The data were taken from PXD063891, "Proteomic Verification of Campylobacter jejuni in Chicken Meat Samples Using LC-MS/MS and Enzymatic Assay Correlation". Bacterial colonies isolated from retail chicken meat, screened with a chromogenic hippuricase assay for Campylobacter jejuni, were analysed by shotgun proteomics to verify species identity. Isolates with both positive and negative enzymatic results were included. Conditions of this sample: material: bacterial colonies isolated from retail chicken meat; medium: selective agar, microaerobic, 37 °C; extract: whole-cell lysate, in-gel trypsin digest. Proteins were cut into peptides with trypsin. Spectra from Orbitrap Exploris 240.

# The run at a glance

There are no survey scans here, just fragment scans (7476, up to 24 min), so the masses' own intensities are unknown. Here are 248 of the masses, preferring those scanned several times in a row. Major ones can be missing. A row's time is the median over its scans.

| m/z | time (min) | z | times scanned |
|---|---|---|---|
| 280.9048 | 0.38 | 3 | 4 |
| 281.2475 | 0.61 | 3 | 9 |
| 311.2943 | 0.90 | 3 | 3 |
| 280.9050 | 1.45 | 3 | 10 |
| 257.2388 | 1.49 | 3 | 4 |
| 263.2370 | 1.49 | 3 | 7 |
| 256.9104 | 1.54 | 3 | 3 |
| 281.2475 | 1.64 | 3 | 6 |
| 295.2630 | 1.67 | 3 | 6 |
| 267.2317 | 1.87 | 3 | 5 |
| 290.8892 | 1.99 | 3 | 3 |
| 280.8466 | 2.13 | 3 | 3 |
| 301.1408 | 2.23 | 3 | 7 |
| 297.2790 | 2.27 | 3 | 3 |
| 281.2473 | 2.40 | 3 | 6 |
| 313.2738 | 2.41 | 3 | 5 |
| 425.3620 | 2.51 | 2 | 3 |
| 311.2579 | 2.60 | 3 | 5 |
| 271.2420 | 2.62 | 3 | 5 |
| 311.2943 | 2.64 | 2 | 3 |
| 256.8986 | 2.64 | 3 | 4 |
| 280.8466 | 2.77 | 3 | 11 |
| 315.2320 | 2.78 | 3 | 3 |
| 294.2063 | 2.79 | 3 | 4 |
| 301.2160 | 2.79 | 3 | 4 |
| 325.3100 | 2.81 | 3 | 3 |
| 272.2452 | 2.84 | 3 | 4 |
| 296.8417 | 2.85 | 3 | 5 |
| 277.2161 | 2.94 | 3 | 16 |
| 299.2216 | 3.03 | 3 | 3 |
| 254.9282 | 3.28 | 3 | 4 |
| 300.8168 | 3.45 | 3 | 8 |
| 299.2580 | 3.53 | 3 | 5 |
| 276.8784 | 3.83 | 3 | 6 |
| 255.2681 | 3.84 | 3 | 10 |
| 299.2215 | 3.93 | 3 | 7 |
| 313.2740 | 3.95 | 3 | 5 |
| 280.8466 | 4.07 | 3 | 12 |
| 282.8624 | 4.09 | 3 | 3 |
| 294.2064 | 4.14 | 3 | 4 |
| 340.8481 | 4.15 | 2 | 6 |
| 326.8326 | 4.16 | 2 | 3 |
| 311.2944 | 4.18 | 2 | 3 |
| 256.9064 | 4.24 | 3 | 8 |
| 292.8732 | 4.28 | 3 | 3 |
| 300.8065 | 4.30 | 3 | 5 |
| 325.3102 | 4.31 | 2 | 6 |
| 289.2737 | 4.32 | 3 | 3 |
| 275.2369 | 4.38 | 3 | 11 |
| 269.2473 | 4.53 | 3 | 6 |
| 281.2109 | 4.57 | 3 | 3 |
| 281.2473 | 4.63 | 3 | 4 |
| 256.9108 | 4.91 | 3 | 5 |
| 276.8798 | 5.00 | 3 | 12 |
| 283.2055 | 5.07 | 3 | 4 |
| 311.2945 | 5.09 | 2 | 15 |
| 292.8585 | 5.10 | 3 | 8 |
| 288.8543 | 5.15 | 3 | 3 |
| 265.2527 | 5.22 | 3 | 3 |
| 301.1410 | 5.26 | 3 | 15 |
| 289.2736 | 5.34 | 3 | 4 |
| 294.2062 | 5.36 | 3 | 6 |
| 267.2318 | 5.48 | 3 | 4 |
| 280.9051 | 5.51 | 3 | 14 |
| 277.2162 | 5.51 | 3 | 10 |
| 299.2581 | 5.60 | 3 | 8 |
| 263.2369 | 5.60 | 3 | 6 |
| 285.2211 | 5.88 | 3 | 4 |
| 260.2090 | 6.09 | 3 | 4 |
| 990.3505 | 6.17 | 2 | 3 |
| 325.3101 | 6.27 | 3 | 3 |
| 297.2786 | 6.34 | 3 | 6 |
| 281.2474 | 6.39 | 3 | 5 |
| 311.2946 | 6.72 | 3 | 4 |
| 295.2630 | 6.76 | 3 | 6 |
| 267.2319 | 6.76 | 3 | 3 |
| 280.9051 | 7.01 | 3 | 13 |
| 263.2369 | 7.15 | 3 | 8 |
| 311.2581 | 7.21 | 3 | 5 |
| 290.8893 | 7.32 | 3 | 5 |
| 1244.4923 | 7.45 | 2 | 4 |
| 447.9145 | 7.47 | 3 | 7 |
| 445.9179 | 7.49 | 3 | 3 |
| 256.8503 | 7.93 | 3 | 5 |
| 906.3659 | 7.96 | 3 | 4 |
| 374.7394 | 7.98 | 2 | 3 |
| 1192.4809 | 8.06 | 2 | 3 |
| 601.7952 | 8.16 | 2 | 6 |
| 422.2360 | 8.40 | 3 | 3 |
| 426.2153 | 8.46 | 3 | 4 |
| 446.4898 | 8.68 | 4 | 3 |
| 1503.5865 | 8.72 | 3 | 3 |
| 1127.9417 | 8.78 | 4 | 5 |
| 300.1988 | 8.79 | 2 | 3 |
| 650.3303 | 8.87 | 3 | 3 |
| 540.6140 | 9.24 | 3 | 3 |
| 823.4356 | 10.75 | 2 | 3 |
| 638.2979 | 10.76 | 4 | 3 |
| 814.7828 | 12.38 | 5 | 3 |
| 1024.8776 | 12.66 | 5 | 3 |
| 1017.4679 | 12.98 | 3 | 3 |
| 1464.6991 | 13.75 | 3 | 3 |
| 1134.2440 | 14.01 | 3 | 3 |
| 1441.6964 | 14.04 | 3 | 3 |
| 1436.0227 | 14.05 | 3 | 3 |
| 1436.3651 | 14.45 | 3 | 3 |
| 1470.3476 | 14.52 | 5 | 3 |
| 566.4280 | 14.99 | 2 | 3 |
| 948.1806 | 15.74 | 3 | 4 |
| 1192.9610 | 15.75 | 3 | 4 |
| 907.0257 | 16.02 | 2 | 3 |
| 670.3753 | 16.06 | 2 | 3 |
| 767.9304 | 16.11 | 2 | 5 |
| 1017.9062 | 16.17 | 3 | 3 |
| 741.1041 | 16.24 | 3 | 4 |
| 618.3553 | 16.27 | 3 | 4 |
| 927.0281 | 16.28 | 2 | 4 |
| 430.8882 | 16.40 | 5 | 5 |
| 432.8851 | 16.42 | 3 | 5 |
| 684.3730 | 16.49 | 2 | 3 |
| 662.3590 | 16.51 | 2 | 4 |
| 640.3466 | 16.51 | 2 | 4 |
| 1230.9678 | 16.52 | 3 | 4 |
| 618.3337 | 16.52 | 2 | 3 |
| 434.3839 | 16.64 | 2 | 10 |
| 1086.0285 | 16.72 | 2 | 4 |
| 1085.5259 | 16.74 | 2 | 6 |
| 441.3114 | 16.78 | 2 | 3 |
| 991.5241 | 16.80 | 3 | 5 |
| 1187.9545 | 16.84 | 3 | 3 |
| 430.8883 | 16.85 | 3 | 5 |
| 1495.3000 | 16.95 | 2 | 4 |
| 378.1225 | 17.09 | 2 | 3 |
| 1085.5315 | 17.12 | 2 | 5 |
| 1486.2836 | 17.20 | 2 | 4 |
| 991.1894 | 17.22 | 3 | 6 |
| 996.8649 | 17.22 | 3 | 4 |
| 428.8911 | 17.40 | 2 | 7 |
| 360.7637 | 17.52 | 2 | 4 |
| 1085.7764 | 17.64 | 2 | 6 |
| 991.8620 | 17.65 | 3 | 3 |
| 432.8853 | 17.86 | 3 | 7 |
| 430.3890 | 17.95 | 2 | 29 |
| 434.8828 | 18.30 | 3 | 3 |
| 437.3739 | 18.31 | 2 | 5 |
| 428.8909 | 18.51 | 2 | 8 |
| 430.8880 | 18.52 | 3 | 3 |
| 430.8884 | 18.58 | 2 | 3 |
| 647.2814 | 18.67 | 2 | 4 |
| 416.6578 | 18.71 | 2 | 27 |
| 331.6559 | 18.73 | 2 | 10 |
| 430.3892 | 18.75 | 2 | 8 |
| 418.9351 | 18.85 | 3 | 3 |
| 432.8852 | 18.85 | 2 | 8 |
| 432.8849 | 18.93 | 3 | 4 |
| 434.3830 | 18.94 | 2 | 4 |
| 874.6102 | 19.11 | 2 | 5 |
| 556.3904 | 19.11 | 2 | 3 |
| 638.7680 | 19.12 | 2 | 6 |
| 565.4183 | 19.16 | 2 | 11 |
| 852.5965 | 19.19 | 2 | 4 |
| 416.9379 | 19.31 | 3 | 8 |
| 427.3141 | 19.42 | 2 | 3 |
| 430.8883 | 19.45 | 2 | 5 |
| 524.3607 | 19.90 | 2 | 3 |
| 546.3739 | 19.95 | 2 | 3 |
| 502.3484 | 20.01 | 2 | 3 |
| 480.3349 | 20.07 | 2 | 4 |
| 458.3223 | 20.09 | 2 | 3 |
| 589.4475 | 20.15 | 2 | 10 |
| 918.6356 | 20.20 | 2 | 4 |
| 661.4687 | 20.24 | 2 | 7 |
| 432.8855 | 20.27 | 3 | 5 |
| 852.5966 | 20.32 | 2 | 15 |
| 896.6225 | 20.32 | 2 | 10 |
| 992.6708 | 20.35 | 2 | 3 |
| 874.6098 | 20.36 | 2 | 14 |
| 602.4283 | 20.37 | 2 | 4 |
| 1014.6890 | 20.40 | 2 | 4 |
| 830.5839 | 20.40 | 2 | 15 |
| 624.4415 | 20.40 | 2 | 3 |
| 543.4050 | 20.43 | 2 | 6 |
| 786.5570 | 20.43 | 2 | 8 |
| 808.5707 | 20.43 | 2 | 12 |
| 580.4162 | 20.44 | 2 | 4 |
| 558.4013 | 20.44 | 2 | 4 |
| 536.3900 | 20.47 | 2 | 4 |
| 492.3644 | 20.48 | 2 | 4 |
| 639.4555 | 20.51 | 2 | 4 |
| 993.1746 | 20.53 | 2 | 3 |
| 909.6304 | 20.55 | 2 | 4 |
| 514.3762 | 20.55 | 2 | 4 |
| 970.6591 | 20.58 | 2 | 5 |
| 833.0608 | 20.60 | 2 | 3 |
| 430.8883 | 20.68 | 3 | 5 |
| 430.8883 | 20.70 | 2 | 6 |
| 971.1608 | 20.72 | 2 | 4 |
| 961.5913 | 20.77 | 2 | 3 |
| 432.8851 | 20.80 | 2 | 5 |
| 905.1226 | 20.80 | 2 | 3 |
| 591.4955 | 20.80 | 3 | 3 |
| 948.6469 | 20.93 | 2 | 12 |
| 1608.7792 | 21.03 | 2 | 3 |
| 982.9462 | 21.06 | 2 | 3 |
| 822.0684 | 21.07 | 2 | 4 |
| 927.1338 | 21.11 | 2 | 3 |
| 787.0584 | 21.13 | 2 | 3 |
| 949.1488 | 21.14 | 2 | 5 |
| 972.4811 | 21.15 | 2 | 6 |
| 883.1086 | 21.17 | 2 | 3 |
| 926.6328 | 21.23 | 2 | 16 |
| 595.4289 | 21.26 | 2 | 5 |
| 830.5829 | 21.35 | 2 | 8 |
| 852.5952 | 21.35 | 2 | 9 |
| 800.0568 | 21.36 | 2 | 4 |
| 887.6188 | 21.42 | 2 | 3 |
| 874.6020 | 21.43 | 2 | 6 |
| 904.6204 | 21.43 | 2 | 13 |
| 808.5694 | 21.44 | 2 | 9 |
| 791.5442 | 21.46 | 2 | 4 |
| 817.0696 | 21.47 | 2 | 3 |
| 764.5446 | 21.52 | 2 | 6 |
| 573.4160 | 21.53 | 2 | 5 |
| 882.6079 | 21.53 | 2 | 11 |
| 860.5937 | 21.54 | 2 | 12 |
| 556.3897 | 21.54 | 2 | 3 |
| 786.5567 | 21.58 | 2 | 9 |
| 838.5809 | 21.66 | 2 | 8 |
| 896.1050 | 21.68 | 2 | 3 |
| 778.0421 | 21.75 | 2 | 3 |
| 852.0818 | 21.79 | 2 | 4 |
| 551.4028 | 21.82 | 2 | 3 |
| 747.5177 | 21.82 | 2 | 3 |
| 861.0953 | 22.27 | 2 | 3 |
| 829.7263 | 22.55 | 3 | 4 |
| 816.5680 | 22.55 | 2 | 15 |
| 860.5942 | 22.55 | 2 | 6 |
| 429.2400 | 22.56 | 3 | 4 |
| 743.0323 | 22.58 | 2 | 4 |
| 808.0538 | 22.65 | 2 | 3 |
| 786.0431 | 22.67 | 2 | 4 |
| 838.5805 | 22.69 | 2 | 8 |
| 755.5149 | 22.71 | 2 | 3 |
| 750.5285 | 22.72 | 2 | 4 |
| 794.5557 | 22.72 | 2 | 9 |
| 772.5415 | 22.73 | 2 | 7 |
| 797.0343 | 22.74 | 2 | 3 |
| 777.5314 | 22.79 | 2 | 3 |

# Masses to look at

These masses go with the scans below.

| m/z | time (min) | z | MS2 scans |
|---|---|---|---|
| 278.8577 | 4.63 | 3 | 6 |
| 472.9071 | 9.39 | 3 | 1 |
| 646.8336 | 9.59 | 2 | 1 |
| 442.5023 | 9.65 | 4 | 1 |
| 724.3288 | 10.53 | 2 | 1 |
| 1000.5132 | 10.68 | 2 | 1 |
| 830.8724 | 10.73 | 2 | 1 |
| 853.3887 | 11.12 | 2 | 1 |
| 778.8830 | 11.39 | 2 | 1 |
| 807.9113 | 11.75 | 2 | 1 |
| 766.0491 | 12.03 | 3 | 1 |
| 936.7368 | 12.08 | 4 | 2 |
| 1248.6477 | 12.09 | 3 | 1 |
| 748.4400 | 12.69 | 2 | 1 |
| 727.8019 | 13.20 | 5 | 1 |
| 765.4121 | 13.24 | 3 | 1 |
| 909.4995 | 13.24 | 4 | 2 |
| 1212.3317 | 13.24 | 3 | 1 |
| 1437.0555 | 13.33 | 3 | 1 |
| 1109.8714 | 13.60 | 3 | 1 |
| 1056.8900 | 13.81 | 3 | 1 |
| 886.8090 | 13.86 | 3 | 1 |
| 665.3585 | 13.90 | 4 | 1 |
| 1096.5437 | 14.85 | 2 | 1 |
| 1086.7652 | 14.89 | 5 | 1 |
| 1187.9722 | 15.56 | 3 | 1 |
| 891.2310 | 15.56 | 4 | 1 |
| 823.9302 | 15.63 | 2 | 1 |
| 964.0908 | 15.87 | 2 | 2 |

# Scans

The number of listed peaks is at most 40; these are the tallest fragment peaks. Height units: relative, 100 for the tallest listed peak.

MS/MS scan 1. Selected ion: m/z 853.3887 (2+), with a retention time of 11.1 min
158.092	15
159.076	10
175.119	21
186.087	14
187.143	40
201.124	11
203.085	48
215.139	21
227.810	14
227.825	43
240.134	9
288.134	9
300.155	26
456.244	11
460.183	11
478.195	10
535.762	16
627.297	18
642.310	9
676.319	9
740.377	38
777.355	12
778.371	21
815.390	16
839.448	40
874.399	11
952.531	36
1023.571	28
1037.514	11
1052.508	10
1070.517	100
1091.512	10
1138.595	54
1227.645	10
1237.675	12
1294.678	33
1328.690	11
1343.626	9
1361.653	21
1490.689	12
Proposed sequence: ASFGTGDPGTGSFFTEK
Certainty: 90%
Next best: none close
Explained peaks:
mz,ion
815.390,y7
1070.517,y10
535.762,y10++
1343.626,y13
159.076,b2
1052.508,y10-H2O
288.134,b3-H2O

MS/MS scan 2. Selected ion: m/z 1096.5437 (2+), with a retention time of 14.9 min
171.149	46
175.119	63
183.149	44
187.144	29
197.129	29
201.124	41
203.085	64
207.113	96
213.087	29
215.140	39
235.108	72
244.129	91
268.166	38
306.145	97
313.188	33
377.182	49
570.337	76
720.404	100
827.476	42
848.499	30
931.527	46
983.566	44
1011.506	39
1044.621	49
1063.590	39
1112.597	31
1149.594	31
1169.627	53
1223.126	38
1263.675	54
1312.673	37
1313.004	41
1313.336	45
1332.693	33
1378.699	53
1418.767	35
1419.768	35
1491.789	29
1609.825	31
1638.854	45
Proposed sequence: no peptide assigned

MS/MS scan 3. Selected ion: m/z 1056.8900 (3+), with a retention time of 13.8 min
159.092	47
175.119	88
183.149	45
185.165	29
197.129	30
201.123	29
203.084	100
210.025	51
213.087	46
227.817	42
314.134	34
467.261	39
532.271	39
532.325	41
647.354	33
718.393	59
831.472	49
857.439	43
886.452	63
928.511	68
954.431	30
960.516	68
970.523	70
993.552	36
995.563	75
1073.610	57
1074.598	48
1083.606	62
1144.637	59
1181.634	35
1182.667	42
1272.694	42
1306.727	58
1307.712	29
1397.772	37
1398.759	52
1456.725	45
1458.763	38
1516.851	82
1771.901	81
Proposed sequence: KLGVDTDQLLVSQPDTGEQALEIADMLIR
Certainty: 99%
Next best: none close
Explained peaks:
mz,ion
175.119,y1
532.325,y4
647.354,y5
718.393,y6
831.472,y7
960.516,y8
1073.610,y9
1144.637,y10
1272.694,y11
1458.763,y13
1771.901,y16
886.452,y16++
857.439,b8
970.523,b9
1083.606,b10
1182.667,b11
1397.772,b13
213.087,int(PD)
314.134,int(PDT)

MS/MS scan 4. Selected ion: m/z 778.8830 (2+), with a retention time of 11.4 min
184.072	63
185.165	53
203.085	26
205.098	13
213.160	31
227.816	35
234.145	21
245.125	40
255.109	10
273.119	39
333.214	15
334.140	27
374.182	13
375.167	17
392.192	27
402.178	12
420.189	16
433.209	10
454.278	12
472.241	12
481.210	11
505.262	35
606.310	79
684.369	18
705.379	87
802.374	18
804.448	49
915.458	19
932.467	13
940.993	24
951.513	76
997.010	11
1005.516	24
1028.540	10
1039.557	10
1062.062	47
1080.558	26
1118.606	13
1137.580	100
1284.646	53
Proposed sequence: GSGAFGEFVVTGDVSK
Certainty: 99%
Next best: none close
Explained peaks:
mz,ion
234.145,y2
333.214,y3
505.262,y5
606.310,y6
705.379,y7
804.448,y8
951.513,y9
1080.558,y10
1137.580,y11
1284.646,y12
273.119,b4
420.189,b5
184.072,b3-H2O
255.109,b4-H2O
402.178,b5-H2O
245.125,a4
392.192,a5
205.098,int(FG)
334.140,int(FGE)
433.209,int(GEFV)
481.210,int(FGEF)

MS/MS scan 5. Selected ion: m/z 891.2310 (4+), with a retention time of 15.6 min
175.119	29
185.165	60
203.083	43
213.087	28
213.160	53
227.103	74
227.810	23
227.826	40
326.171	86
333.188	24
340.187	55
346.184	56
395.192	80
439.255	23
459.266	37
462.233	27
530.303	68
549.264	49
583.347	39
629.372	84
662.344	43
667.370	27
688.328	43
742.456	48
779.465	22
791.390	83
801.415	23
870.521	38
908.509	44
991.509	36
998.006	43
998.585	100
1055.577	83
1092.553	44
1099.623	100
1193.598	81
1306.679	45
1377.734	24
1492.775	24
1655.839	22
Proposed sequence: LVLADALTDADAENPDLLIDVATLTGAQIVALGNR
Certainty: 90%
Next best: none close
Explained peaks:
mz,ion
175.119,y1
346.184,y3
459.266,y4
530.303,y5
629.372,y6
742.456,y7
870.521,y8
998.585,y10
1099.623,y11
213.160,b2
583.347,b6
779.465,b8-H2O
185.165,a2
326.171,int(PDL)
439.255,int(PDLL)
667.370,int(PDLLID)

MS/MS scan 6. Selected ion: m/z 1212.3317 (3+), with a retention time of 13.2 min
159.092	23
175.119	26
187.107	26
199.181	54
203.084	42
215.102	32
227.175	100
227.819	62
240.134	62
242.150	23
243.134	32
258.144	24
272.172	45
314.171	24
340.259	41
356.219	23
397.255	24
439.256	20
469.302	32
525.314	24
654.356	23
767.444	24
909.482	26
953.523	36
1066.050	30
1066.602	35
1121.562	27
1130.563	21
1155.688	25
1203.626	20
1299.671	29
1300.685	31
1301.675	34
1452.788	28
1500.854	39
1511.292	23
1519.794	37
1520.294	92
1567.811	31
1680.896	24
Proposed sequence: LLLEKPDLLLLDEPTNHLDAESVLWLEQHLK
Certainty: 99%
Next best: none close
Explained peaks:
mz,ion
397.255,y3
525.314,y4
654.356,y5
767.444,y6
953.523,y7
1066.602,y8
1452.788,y12
1567.811,y13
1680.896,y14
909.482,y15++
1519.794,y26++
227.175,b2
340.259,b3
469.302,b4
1121.562,y19-NH3++
1511.292,y26-NH3++
199.181,a2
187.107,int(SV)
240.134,int(EK-H2O)
243.134,int(LE)
258.144,int(EK)
356.219,int(LLE)
439.256,int(PDLL)
159.092,immonium W
1520.294,y26++ isotope

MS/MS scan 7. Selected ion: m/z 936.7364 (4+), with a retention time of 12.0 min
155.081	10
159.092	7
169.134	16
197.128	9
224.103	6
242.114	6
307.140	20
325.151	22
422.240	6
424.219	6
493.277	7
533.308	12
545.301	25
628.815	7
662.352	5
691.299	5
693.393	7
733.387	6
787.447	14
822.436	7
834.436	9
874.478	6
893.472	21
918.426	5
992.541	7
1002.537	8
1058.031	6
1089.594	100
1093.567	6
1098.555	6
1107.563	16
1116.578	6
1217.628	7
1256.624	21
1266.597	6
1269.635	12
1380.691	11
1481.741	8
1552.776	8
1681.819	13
Proposed sequence: RIEQFLSQNTYTAEKFTGVPGSTVPVAETVAGFAK
Certainty: 99%
Next best: none close
Explained peaks:
mz,ion
422.240,y4
493.277,y5
693.393,y7
822.436,y8
893.472,y9
992.541,y10
1089.594,y11
545.301,y11++
787.447,b6
874.478,b7
1002.537,b8
1116.578,b9
1217.628,b10
1380.691,b11
1481.741,b12
1552.776,b13
1681.819,b14
1058.031,b18++
1107.563,b19++
1269.635,b23-H2O++
155.081,int(PG)
169.134,int(VP-CO)
197.128,int(VP)
224.103,int(PGS-H2O)
242.114,int(PGS)

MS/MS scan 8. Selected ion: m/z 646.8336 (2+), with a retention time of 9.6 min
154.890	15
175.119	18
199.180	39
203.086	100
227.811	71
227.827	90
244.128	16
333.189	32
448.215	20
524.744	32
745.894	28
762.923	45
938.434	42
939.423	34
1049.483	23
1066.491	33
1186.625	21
Proposed sequence: LIQGADFTNSAR
Certainty: 90%
Next best: none close
Explained peaks:
mz,ion
175.119,y1
333.189,y3
938.434,y9
1066.491,y10
1049.483,y10-NH3
524.744,y10-H2O++
199.180,a2

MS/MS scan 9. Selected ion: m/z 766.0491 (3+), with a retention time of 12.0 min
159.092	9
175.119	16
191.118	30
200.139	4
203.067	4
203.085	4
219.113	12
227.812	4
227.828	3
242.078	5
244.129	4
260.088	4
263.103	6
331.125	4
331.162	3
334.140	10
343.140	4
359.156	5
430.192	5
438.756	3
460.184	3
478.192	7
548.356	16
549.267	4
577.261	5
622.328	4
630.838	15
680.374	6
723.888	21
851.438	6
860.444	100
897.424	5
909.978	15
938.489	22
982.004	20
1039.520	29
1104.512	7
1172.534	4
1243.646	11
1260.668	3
Proposed sequence: AFDSGVWSSVPASERGDFLLR
Certainty: 99%
Next best: none close
Explained peaks:
mz,ion
175.119,y1
548.356,y4
438.756,y7++
1260.668,y11
630.838,y11++
680.374,y12++
723.888,y13++
860.444,y15++
909.978,y16++
938.489,y17++
982.004,y18++
1039.520,y19++
219.113,b2
334.140,b3
478.192,b5
577.261,b6
1243.646,y11-NH3
622.328,y11-NH3++
851.438,y15-H2O++
460.184,b5-H2O
191.118,a2
549.267,a6
203.067,int(DS)
242.078,int(DSG-H2O)
244.129,int(SGV)
260.088,int(DSG)
263.103,int(FD)
359.156,int(DSGV)
159.092,immonium W

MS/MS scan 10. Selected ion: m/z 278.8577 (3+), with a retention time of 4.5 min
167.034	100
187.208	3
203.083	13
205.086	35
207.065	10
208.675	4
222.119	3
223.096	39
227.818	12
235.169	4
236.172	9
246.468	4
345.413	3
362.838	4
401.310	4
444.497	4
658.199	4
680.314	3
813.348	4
Proposed sequence: no peptide assigned

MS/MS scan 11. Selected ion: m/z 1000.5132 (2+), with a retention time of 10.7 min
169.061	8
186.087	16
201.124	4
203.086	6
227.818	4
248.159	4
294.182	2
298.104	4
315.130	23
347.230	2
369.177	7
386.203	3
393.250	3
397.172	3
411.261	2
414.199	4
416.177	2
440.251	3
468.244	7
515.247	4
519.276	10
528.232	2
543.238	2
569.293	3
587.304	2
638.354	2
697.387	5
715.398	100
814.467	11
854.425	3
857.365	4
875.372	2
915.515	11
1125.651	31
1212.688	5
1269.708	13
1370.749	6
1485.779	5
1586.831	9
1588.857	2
Proposed sequence: GQEVTDTGSPITVPVGDVTK
Certainty: 99%
Next best: none close
Explained peaks:
mz,ion
248.159,y2
347.230,y3
519.276,y5
715.398,y7
814.467,y8
915.515,y9
1125.651,y11
1212.688,y12
1269.708,y13
1370.749,y14
1485.779,y15
1586.831,y16
186.087,b2
315.130,b3
414.199,b4
515.247,b5
875.372,b9
697.387,y7-H2O
169.061,b2-NH3
298.104,b3-NH3
397.172,b4-NH3
857.365,b9-H2O
386.203,a4
201.124,int(VT)
369.177,int(PVGD)
411.261,int(PITV)
468.244,int(PVGDV)
569.293,int(PVGDVT)

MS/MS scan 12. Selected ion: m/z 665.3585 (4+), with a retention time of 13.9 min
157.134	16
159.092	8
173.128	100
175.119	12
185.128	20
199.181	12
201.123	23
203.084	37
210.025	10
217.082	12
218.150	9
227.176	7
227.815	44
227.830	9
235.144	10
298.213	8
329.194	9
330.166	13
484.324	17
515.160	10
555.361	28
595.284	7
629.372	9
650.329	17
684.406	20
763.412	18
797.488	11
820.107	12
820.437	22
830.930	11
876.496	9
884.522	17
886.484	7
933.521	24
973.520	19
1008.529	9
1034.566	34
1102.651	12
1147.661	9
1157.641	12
Proposed sequence: SISELIKDIGDDSKAIAEEELALAK
Certainty: 90%
Next best: none close
Explained peaks:
mz,ion
218.150,y2
973.520,y9
1157.641,y11
1008.529,y19++
820.107,y23+++
201.123,b2
886.484,b8
173.128,a2
298.213,int(LAL)
330.166,int(ISE)
820.437,y23+++ isotope

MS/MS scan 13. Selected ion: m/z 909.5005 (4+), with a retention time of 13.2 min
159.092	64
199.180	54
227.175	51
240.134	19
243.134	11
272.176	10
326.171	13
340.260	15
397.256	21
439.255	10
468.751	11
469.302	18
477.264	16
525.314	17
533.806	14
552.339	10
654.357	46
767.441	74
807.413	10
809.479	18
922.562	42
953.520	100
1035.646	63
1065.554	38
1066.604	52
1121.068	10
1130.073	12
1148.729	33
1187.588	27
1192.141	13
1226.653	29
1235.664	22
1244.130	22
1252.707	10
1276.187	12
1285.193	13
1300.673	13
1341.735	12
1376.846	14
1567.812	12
Same neutral mass as scan 6, at another charge and at about the same time. Recurring here: that scan's b4, y3, y4, y5, y6, y7, y8 and y13.
Proposed sequence: LLLEKPDLLLLDEPTNHLDAESVLWLEQHLK
Certainty: 99%
Next best: none close
Explained peaks:
mz,ion
397.256,y3
525.314,y4
654.357,y5
767.441,y6
953.520,y7
477.264,y7++
1066.604,y8
533.806,y8++
1252.707,y10
1567.812,y13
1065.554,y18++
1130.073,y19++
1187.588,y20++
1244.130,y21++
1300.673,y22++
227.175,b2
340.260,b3
469.302,b4
809.479,b7
922.562,b8
1035.646,b9
1148.729,b10
1376.846,b12
1192.141,b21++
1235.664,b22++
1285.193,b23++
1341.735,b24++
468.751,y7-NH3++
1121.068,y19-H2O++
1226.653,b22-H2O++
1276.187,b23-H2O++
199.180,a2
243.134,int(LE)
326.171,int(PDL)
439.255,int(PDLL)
552.339,int(PDLLL)
159.092,immonium W

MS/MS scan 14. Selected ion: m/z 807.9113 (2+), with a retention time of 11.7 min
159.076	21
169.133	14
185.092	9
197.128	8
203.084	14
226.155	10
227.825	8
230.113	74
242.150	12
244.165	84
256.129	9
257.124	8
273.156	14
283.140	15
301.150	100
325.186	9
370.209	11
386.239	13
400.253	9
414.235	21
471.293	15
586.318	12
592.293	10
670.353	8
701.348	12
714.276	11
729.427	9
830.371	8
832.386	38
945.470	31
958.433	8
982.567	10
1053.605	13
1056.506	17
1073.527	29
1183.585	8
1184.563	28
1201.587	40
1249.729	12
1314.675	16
Proposed sequence: SAAAIQQIMDDAGVPK
Certainty: 99%
Next best: none close
Explained peaks:
mz,ion
244.165,y2
400.253,y4
471.293,y5
586.318,y6
701.348,y7
832.386,y8
945.470,y9
1073.527,y10
1201.587,y11
1314.675,y12
159.076,b2
230.113,b3
301.150,b4
414.235,b5
670.353,b7
226.155,y2-H2O
1056.506,y10-NH3
1183.585,y11-H2O
1184.563,y11-NH3
592.293,y11-H2O++
283.140,b4-H2O
273.156,a4
386.239,a5
169.133,int(VP-CO)
197.128,int(VP)
242.150,int(IQ)
257.124,int(QQ)
325.186,int(AGVP)
370.209,int(IQQ)

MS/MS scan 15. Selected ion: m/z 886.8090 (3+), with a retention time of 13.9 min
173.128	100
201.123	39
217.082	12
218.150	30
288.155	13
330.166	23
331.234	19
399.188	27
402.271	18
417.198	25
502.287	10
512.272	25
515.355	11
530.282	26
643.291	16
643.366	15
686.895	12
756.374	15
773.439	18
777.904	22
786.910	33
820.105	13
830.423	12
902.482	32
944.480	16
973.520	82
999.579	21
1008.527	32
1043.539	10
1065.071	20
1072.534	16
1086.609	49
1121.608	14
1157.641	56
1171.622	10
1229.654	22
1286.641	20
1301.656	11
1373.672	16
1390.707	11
The same neutral mass as scan 12, at another charge and at about the same time. Recurring here: scan 12's b2, y2, y9, y11, y19++ and y23+++.
Proposed sequence: SISELIKDIGDDSKAIAEEELALAK
Certainty: 99%
Next best: none close
Explained peaks:
mz,ion
218.150,y2
331.234,y3
402.271,y4
515.355,y5
773.439,y7
902.482,y8
973.520,y9
1086.609,y10
1157.641,y11
830.423,y16++
944.480,y18++
1008.527,y19++
1065.071,y20++
1121.608,y21++
1229.654,y23++
820.105,y23+++
201.123,b2
288.155,b3
417.198,b4
530.282,b5
643.366,b6
999.579,b9
1171.622,b11
1286.641,b12
1373.672,b13
786.910,b15++
1072.534,b20++
399.188,b4-H2O
512.272,b5-H2O
777.904,b15-H2O++
173.128,a2
502.287,a5
217.082,int(SE)
330.166,int(ISE)

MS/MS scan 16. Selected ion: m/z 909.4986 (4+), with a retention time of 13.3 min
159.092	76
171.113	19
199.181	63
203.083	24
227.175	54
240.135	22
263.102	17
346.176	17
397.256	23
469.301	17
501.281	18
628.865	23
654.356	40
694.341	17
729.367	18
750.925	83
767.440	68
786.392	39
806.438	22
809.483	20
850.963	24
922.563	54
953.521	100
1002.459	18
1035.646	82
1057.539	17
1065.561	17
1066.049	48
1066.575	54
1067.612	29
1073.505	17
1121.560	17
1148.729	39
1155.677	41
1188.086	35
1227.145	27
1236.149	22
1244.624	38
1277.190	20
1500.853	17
Same precursor as scan 13 and at about the same time. Recurring here: scan 13's b8, b9, b10, y3, y5, y6, y7 and y18++.
Proposed sequence: LLLEKPDLLLLDEPTNHLDAESVLWLEQHLK
Certainty: 90%
Next best: none close
Explained peaks:
mz,ion
397.256,y3
654.356,y5
767.440,y6
953.521,y7
1065.561,y18++
227.175,b2
469.301,b4
809.483,b7
922.563,b8
1035.646,b9
1148.729,b10
1121.560,y19-NH3++
1227.145,b22-NH3++
199.181,a2
159.092,immonium W

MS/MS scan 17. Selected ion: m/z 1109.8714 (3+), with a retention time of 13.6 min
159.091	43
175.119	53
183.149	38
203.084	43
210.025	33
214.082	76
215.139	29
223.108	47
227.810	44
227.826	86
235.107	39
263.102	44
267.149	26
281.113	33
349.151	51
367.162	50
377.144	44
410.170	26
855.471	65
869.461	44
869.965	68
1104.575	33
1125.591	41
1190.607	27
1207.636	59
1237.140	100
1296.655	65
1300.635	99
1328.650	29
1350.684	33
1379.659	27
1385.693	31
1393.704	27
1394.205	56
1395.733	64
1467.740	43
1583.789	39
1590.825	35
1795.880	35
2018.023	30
Proposed sequence: GSSYFSNGNPLSVSGSVKIEGDKLTVEFFDF
Certainty: 60%
Next best: none close
Explained peaks:
mz,ion
281.113,y2
2018.023,y18
1207.636,y22++
1393.704,y26++
263.102,y2-H2O
410.170,y3-H2O
1300.635,y11-NH3
1583.789,y29-NH3++
214.082,b3-H2O
377.144,b4-H2O
349.151,int(FSN)
1394.205,y26++ isotope

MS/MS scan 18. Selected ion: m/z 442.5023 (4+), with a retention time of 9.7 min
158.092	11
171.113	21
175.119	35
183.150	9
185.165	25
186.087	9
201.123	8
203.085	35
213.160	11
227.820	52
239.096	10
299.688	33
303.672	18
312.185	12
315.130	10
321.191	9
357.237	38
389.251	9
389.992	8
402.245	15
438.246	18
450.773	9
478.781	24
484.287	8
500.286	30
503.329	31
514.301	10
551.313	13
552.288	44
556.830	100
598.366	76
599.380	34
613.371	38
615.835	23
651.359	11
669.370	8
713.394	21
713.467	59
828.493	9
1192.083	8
Proposed sequence: EGLRNVAAGADPLSLKR
Certainty: 90%
Next best: none close
Explained peaks:
mz,ion
175.119,y1
503.329,y4
713.467,y6
357.237,y6++
828.493,y7
478.781,y9++
514.301,y10++
669.370,b6
158.092,y1-NH3
552.288,b5-H2O
651.359,b6-H2O
438.246,precursor-NH3++++
315.130,int(AGAD)

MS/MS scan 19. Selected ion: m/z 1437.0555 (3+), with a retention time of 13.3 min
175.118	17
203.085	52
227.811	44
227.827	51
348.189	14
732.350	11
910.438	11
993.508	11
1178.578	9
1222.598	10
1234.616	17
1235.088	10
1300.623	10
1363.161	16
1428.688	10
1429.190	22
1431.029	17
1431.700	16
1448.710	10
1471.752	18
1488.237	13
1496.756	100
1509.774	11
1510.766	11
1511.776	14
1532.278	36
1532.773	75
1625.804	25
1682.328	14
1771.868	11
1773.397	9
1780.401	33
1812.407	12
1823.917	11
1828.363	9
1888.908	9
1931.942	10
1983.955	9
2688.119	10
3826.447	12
Proposed sequence: LAYVSESPVNWAPGLGTVLANEEVTAEGLSERGNYPVYTR
Certainty: 90%
Next best: none close
Explained peaks:
mz,ion
175.118,y1
1511.776,y13
1234.616,y22++
1363.161,y25++
1496.756,y28++
1532.278,y29++
1682.328,y31++
1780.401,y33++
1823.917,y34++
1931.942,y36++
348.189,b3
1488.237,y28-NH3++
1771.868,y33-NH3++
732.350,b7-H2O
1300.623,b12-NH3
1431.029,precursor-H2O+++
1532.773,y29++ isotope

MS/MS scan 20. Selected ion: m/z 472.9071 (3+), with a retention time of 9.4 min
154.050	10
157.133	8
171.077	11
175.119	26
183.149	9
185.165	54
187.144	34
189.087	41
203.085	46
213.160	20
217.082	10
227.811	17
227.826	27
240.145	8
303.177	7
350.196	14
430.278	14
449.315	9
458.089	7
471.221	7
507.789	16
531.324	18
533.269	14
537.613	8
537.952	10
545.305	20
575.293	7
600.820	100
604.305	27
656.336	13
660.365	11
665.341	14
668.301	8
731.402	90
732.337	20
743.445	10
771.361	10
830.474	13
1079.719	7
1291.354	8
Proposed sequence: SEGEDRVVDALAR
Certainty: 99%
Next best: none close
Explained peaks:
mz,ion
175.119,y1
430.278,y4
545.305,y5
743.445,y7
507.789,y9++
600.820,y11++
665.341,y12++
217.082,b2
656.336,y12-H2O++
189.087,a2

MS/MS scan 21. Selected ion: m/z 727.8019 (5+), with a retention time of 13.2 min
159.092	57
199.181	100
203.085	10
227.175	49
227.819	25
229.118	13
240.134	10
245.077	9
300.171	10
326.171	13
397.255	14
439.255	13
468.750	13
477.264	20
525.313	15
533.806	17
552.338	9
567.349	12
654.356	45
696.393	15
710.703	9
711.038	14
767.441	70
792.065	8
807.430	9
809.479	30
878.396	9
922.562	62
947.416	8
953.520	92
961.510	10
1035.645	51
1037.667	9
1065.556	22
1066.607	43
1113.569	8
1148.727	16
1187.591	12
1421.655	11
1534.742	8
The same neutral mass as scan 6, at another charge and at about the same time. Recurring here: that scan's b2, y3, y4, y5, y6, y7 and y8.
Proposed sequence: LLLEKPDLLLLDEPTNHLDAESVLWLEQHLK
Certainty: 90%
Next best: none close
Explained peaks:
mz,ion
397.255,y3
525.313,y4
654.356,y5
767.441,y6
953.520,y7
477.264,y7++
1066.607,y8
533.806,y8++
1065.556,y18++
710.703,y18+++
1187.591,y20++
792.065,y20+++
227.175,b2
809.479,b7
922.562,b8
1035.645,b9
1148.727,b10
468.750,y7-NH3++
199.181,a2
229.118,int(DL)
245.077,int(DE)
300.171,int(LW)
326.171,int(PDL)
439.255,int(PDLL)
552.338,int(PDLLL)
159.092,immonium W
711.038,y18+++ isotope

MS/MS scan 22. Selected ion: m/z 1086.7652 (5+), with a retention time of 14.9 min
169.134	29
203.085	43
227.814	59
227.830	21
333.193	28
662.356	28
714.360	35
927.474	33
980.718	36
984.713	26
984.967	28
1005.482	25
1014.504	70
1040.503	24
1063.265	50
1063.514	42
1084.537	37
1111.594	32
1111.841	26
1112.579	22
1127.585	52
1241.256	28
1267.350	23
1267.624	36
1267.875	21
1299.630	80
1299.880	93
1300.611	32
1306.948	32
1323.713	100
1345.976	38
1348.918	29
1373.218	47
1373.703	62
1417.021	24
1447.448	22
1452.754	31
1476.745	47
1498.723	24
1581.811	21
Proposed sequence: unknown

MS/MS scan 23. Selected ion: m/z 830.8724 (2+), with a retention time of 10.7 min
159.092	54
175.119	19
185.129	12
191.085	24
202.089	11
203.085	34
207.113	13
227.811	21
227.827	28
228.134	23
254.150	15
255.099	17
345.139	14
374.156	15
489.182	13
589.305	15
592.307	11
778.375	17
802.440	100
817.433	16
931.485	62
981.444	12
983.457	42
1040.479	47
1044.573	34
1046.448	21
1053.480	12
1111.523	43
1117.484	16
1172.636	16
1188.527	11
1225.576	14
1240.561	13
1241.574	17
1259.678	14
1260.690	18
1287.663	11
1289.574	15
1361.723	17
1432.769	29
Proposed sequence: AYWEAGPAYAEYNR
Certainty: 90%
Next best: none close
Explained peaks:
mz,ion
175.119,y1
983.457,y8
1040.479,y9
1111.523,y10
1240.561,y11
207.113,a2
159.092,immonium W
1241.574,y11 isotope

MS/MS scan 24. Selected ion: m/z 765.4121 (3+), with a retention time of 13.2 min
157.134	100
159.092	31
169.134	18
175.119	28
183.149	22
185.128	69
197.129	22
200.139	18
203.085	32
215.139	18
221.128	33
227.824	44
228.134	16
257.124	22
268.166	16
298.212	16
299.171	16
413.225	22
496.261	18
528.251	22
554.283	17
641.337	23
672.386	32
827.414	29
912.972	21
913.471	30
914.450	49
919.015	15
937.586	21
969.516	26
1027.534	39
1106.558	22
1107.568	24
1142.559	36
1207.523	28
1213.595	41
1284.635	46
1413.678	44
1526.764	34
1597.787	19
Proposed sequence: AILTANLALEAADLSWLDTHR
Certainty: 99%
Next best: none close
Explained peaks:
mz,ion
175.119,y1
413.225,y3
528.251,y4
641.337,y5
827.414,y6
914.450,y7
1027.534,y8
1142.559,y9
1213.595,y10
1284.635,y11
1413.678,y12
1526.764,y13
1597.787,y14
912.972,y16++
185.128,b2
298.212,b3
157.134,a2
197.129,int(LT-H2O)
200.139,int(NL-CO)
215.139,int(LT)
228.134,int(NL)
299.171,int(ANL)
159.092,immonium W
913.471,y16++ isotope

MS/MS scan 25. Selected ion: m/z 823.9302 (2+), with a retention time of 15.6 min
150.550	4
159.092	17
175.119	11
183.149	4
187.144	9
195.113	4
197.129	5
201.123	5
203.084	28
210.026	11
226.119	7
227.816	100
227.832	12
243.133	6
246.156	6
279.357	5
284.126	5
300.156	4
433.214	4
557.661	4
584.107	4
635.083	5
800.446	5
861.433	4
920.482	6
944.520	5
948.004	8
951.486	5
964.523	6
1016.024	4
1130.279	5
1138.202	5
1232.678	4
Proposed sequence: IENVEPPTAALEHAR
Certainty: 55%
Next best: LEDRFNRWIQNR (10%)
Explained peaks, assuming the first:
mz,ion
175.119,y1
246.156,y2
243.133,b2
951.486,b9

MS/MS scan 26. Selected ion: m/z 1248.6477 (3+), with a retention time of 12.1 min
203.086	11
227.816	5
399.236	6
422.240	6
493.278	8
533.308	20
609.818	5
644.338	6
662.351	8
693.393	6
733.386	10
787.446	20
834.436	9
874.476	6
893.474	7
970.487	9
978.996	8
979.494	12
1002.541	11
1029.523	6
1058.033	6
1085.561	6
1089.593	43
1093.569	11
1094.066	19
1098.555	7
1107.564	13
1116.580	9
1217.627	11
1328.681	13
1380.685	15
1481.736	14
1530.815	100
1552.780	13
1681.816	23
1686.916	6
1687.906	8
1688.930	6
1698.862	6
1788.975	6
Same neutral mass as scan 7, in a different charge state and at about the same time. Shared peaks include scan 7's b14, b18++, b19++, y4, y5, y7, y9 and y11.
Proposed sequence: RIEQFLSQNTYTAEKFTGVPGSTVPVAETVAGFAK
Certainty: 99%
Next best: none close
Explained peaks:
mz,ion
422.240,y4
493.278,y5
693.393,y7
893.474,y9
1089.593,y11
1530.815,y16
1686.916,y18
399.236,b3
787.446,b6
874.476,b7
1002.541,b8
1116.580,b9
1217.627,b10
1380.685,b11
1481.736,b12
1552.780,b13
1681.816,b14
978.996,b16++
1029.523,b17++
1058.033,b18++
1107.564,b19++
970.487,b16-NH3++
979.494,b16++ isotope
1687.906,y18 isotope

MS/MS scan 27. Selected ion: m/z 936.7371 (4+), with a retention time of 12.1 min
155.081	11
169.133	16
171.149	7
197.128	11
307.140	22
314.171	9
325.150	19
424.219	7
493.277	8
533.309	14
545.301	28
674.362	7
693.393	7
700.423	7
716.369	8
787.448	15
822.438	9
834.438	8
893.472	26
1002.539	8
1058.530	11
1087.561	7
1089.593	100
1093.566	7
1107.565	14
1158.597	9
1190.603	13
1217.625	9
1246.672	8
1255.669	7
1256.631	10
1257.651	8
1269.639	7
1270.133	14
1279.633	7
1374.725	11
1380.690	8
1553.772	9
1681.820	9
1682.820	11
The same neutral mass as scan 26, in a different charge state and at about the same time. Recurring here: scan 26's b10, b11, b14, b19++, y5, y7, y9 and y11.
Proposed sequence: RIEQFLSQNTYTAEKFTGVPGSTVPVAETVAGFAK
Certainty: 90%
Next best: none close
Explained peaks:
mz,ion
493.277,y5
693.393,y7
822.438,y8
893.472,y9
1089.593,y11
545.301,y11++
674.362,b5
787.448,b6
1002.539,b8
1217.625,b10
1380.690,b11
1681.820,b14
1107.565,b19++
1269.639,b23-H2O++
1270.133,b23-NH3++
155.081,int(PG)
169.133,int(VP-CO)
197.128,int(VP)
1682.820,b14 isotope

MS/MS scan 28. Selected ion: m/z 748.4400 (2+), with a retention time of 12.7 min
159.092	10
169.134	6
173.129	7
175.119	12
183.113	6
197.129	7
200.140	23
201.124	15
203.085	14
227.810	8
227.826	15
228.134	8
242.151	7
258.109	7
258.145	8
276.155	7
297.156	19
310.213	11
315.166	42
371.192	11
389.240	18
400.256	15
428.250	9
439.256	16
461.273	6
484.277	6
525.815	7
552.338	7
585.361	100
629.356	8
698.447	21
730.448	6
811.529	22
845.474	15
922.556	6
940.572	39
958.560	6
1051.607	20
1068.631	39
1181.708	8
Proposed sequence: ISNIQELLPVLEK
Certainty: 99%
Next best: none close
Explained peaks:
mz,ion
276.155,y2
389.240,y3
585.361,y5
698.447,y6
811.529,y7
940.572,y8
1068.631,y9
1181.708,y10
201.124,b2
315.166,b3
428.250,b4
258.145,y2-H2O
922.556,y8-H2O
1051.607,y9-NH3
525.815,y9-H2O++
183.113,b2-H2O
297.156,b3-H2O
173.129,a2
400.256,a4
169.134,int(PV-CO)
197.129,int(PV)
200.140,int(NI-CO)
228.134,int(NI)
242.151,int(IQ)
258.109,int(QE)
310.213,int(LPV)
371.192,int(IQE)
439.256,int(PVLE)
484.277,int(IQEL)

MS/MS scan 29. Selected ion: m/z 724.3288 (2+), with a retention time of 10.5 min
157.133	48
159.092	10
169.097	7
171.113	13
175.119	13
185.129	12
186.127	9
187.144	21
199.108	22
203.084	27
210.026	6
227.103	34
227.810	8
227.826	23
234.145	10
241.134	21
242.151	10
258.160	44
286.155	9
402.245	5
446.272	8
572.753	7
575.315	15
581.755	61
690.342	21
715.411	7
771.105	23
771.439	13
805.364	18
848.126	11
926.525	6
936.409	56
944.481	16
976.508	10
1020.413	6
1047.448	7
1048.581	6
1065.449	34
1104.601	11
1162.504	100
Proposed sequence: WVPEMDDETVAR
Certainty: 99%
Next best: none close
Explained peaks:
mz,ion
175.119,y1
446.272,y4
575.315,y5
690.342,y6
805.364,y7
936.409,y8
1065.449,y9
1162.504,y10
581.755,y10++
286.155,b2
1047.448,y9-H2O
572.753,y10-H2O++
258.160,a2
171.113,int(VA)
199.108,int(PE-CO)
227.103,int(PE)
159.092,immonium W

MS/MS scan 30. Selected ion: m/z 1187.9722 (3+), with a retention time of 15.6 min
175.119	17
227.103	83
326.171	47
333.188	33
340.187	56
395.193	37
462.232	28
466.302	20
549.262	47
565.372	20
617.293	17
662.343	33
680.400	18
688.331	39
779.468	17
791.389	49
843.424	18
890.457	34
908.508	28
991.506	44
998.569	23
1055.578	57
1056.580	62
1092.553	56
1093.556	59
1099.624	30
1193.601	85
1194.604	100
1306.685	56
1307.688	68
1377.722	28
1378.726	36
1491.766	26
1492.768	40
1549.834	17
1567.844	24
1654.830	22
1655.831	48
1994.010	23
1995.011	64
The same neutral mass as scan 5, at another charge and at about the same time. Recurring here: scan 5's y1, y10 and y11.
Proposed sequence: LVLADALTDADAENPDLLIDVATLTGAQIVALGNR
Certainty: 60%
Next best: none close
Explained peaks:
mz,ion
175.119,y1
998.569,y10
1099.624,y11
779.468,b8-H2O
Further peaks fit a co-eluting peptide: VIGPVVDVEFPLDSVPEIYNALTTTVELSEGTR, charge 3, m/z 1187.28; its peaks: y3 333.188, y4 462.232, b5 466.302, y5 549.262, b6 565.372, y6 662.343, b7 680.400, y7 791.389, y8 890.457, b9 908.508, y9 991.506, b10 1055.578, y10 1092.553, y11 1193.601, y12 1306.685, y13 1377.722, y14 1491.766, y15 1654.830, y18 1994.010

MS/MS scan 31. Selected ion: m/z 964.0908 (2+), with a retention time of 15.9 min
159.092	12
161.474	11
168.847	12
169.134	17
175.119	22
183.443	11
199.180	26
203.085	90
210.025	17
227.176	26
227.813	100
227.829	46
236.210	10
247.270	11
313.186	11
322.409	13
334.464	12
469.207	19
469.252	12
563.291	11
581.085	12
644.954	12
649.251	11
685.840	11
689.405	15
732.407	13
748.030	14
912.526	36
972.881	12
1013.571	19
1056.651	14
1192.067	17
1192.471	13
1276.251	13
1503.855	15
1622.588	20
Proposed sequence: unknown

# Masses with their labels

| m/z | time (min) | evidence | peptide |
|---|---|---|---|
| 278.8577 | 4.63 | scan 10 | unassigned |
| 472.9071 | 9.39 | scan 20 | SEGEDRVVDALAR |
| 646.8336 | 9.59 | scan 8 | LIQGADFTNSAR |
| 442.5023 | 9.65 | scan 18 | EGLRNVAAGADPLSLKR |
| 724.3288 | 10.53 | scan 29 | WVPEMDDETVAR |
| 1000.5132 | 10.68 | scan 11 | GQEVTDTGSPITVPVGDVTK |
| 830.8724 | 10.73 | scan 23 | AYWEAGPAYAEYNR |
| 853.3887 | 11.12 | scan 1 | ASFGTGDPGTGSFFTEK |
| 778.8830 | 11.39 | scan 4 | GSGAFGEFVVTGDVSK |
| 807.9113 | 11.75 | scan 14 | SAAAIQQIMDDAGVPK |
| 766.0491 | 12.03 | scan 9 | AFDSGVWSSVPASERGDFLLR |
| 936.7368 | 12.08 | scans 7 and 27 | RIEQFLSQNTYTAEKFTGVPGSTVPVAETVAGFAK |
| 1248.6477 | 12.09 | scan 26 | RIEQFLSQNTYTAEKFTGVPGSTVPVAETVAGFAK |
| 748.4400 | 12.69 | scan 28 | ISNIQELLPVLEK |
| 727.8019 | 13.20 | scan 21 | LLLEKPDLLLLDEPTNHLDAESVLWLEQHLK |
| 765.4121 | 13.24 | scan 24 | AILTANLALEAADLSWLDTHR |
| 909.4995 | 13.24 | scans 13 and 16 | LLLEKPDLLLLDEPTNHLDAESVLWLEQHLK |
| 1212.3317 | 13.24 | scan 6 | LLLEKPDLLLLDEPTNHLDAESVLWLEQHLK |
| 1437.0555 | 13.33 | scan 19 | LAYVSESPVNWAPGLGTVLANEEVTAEGLSERGNYPVYTR |
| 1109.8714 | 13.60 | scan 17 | GSSYFSNGNPLSVSGSVKIEGDKLTVEFFDF (uncertain) |
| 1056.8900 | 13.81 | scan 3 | KLGVDTDQLLVSQPDTGEQALEIADMLIR |
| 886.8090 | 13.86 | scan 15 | SISELIKDIGDDSKAIAEEELALAK |
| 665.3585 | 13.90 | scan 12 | SISELIKDIGDDSKAIAEEELALAK |
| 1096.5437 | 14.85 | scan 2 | unassigned |
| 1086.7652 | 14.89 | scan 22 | unassigned |
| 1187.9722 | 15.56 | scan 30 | LVLADALTDADAENPDLLIDVATLTGAQIVALGNR (uncertain) |
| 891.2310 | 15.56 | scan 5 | LVLADALTDADAENPDLLIDVATLTGAQIVALGNR |
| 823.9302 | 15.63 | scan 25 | IENVEPPTAALEHAR (uncertain) |
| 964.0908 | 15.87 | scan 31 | unassigned |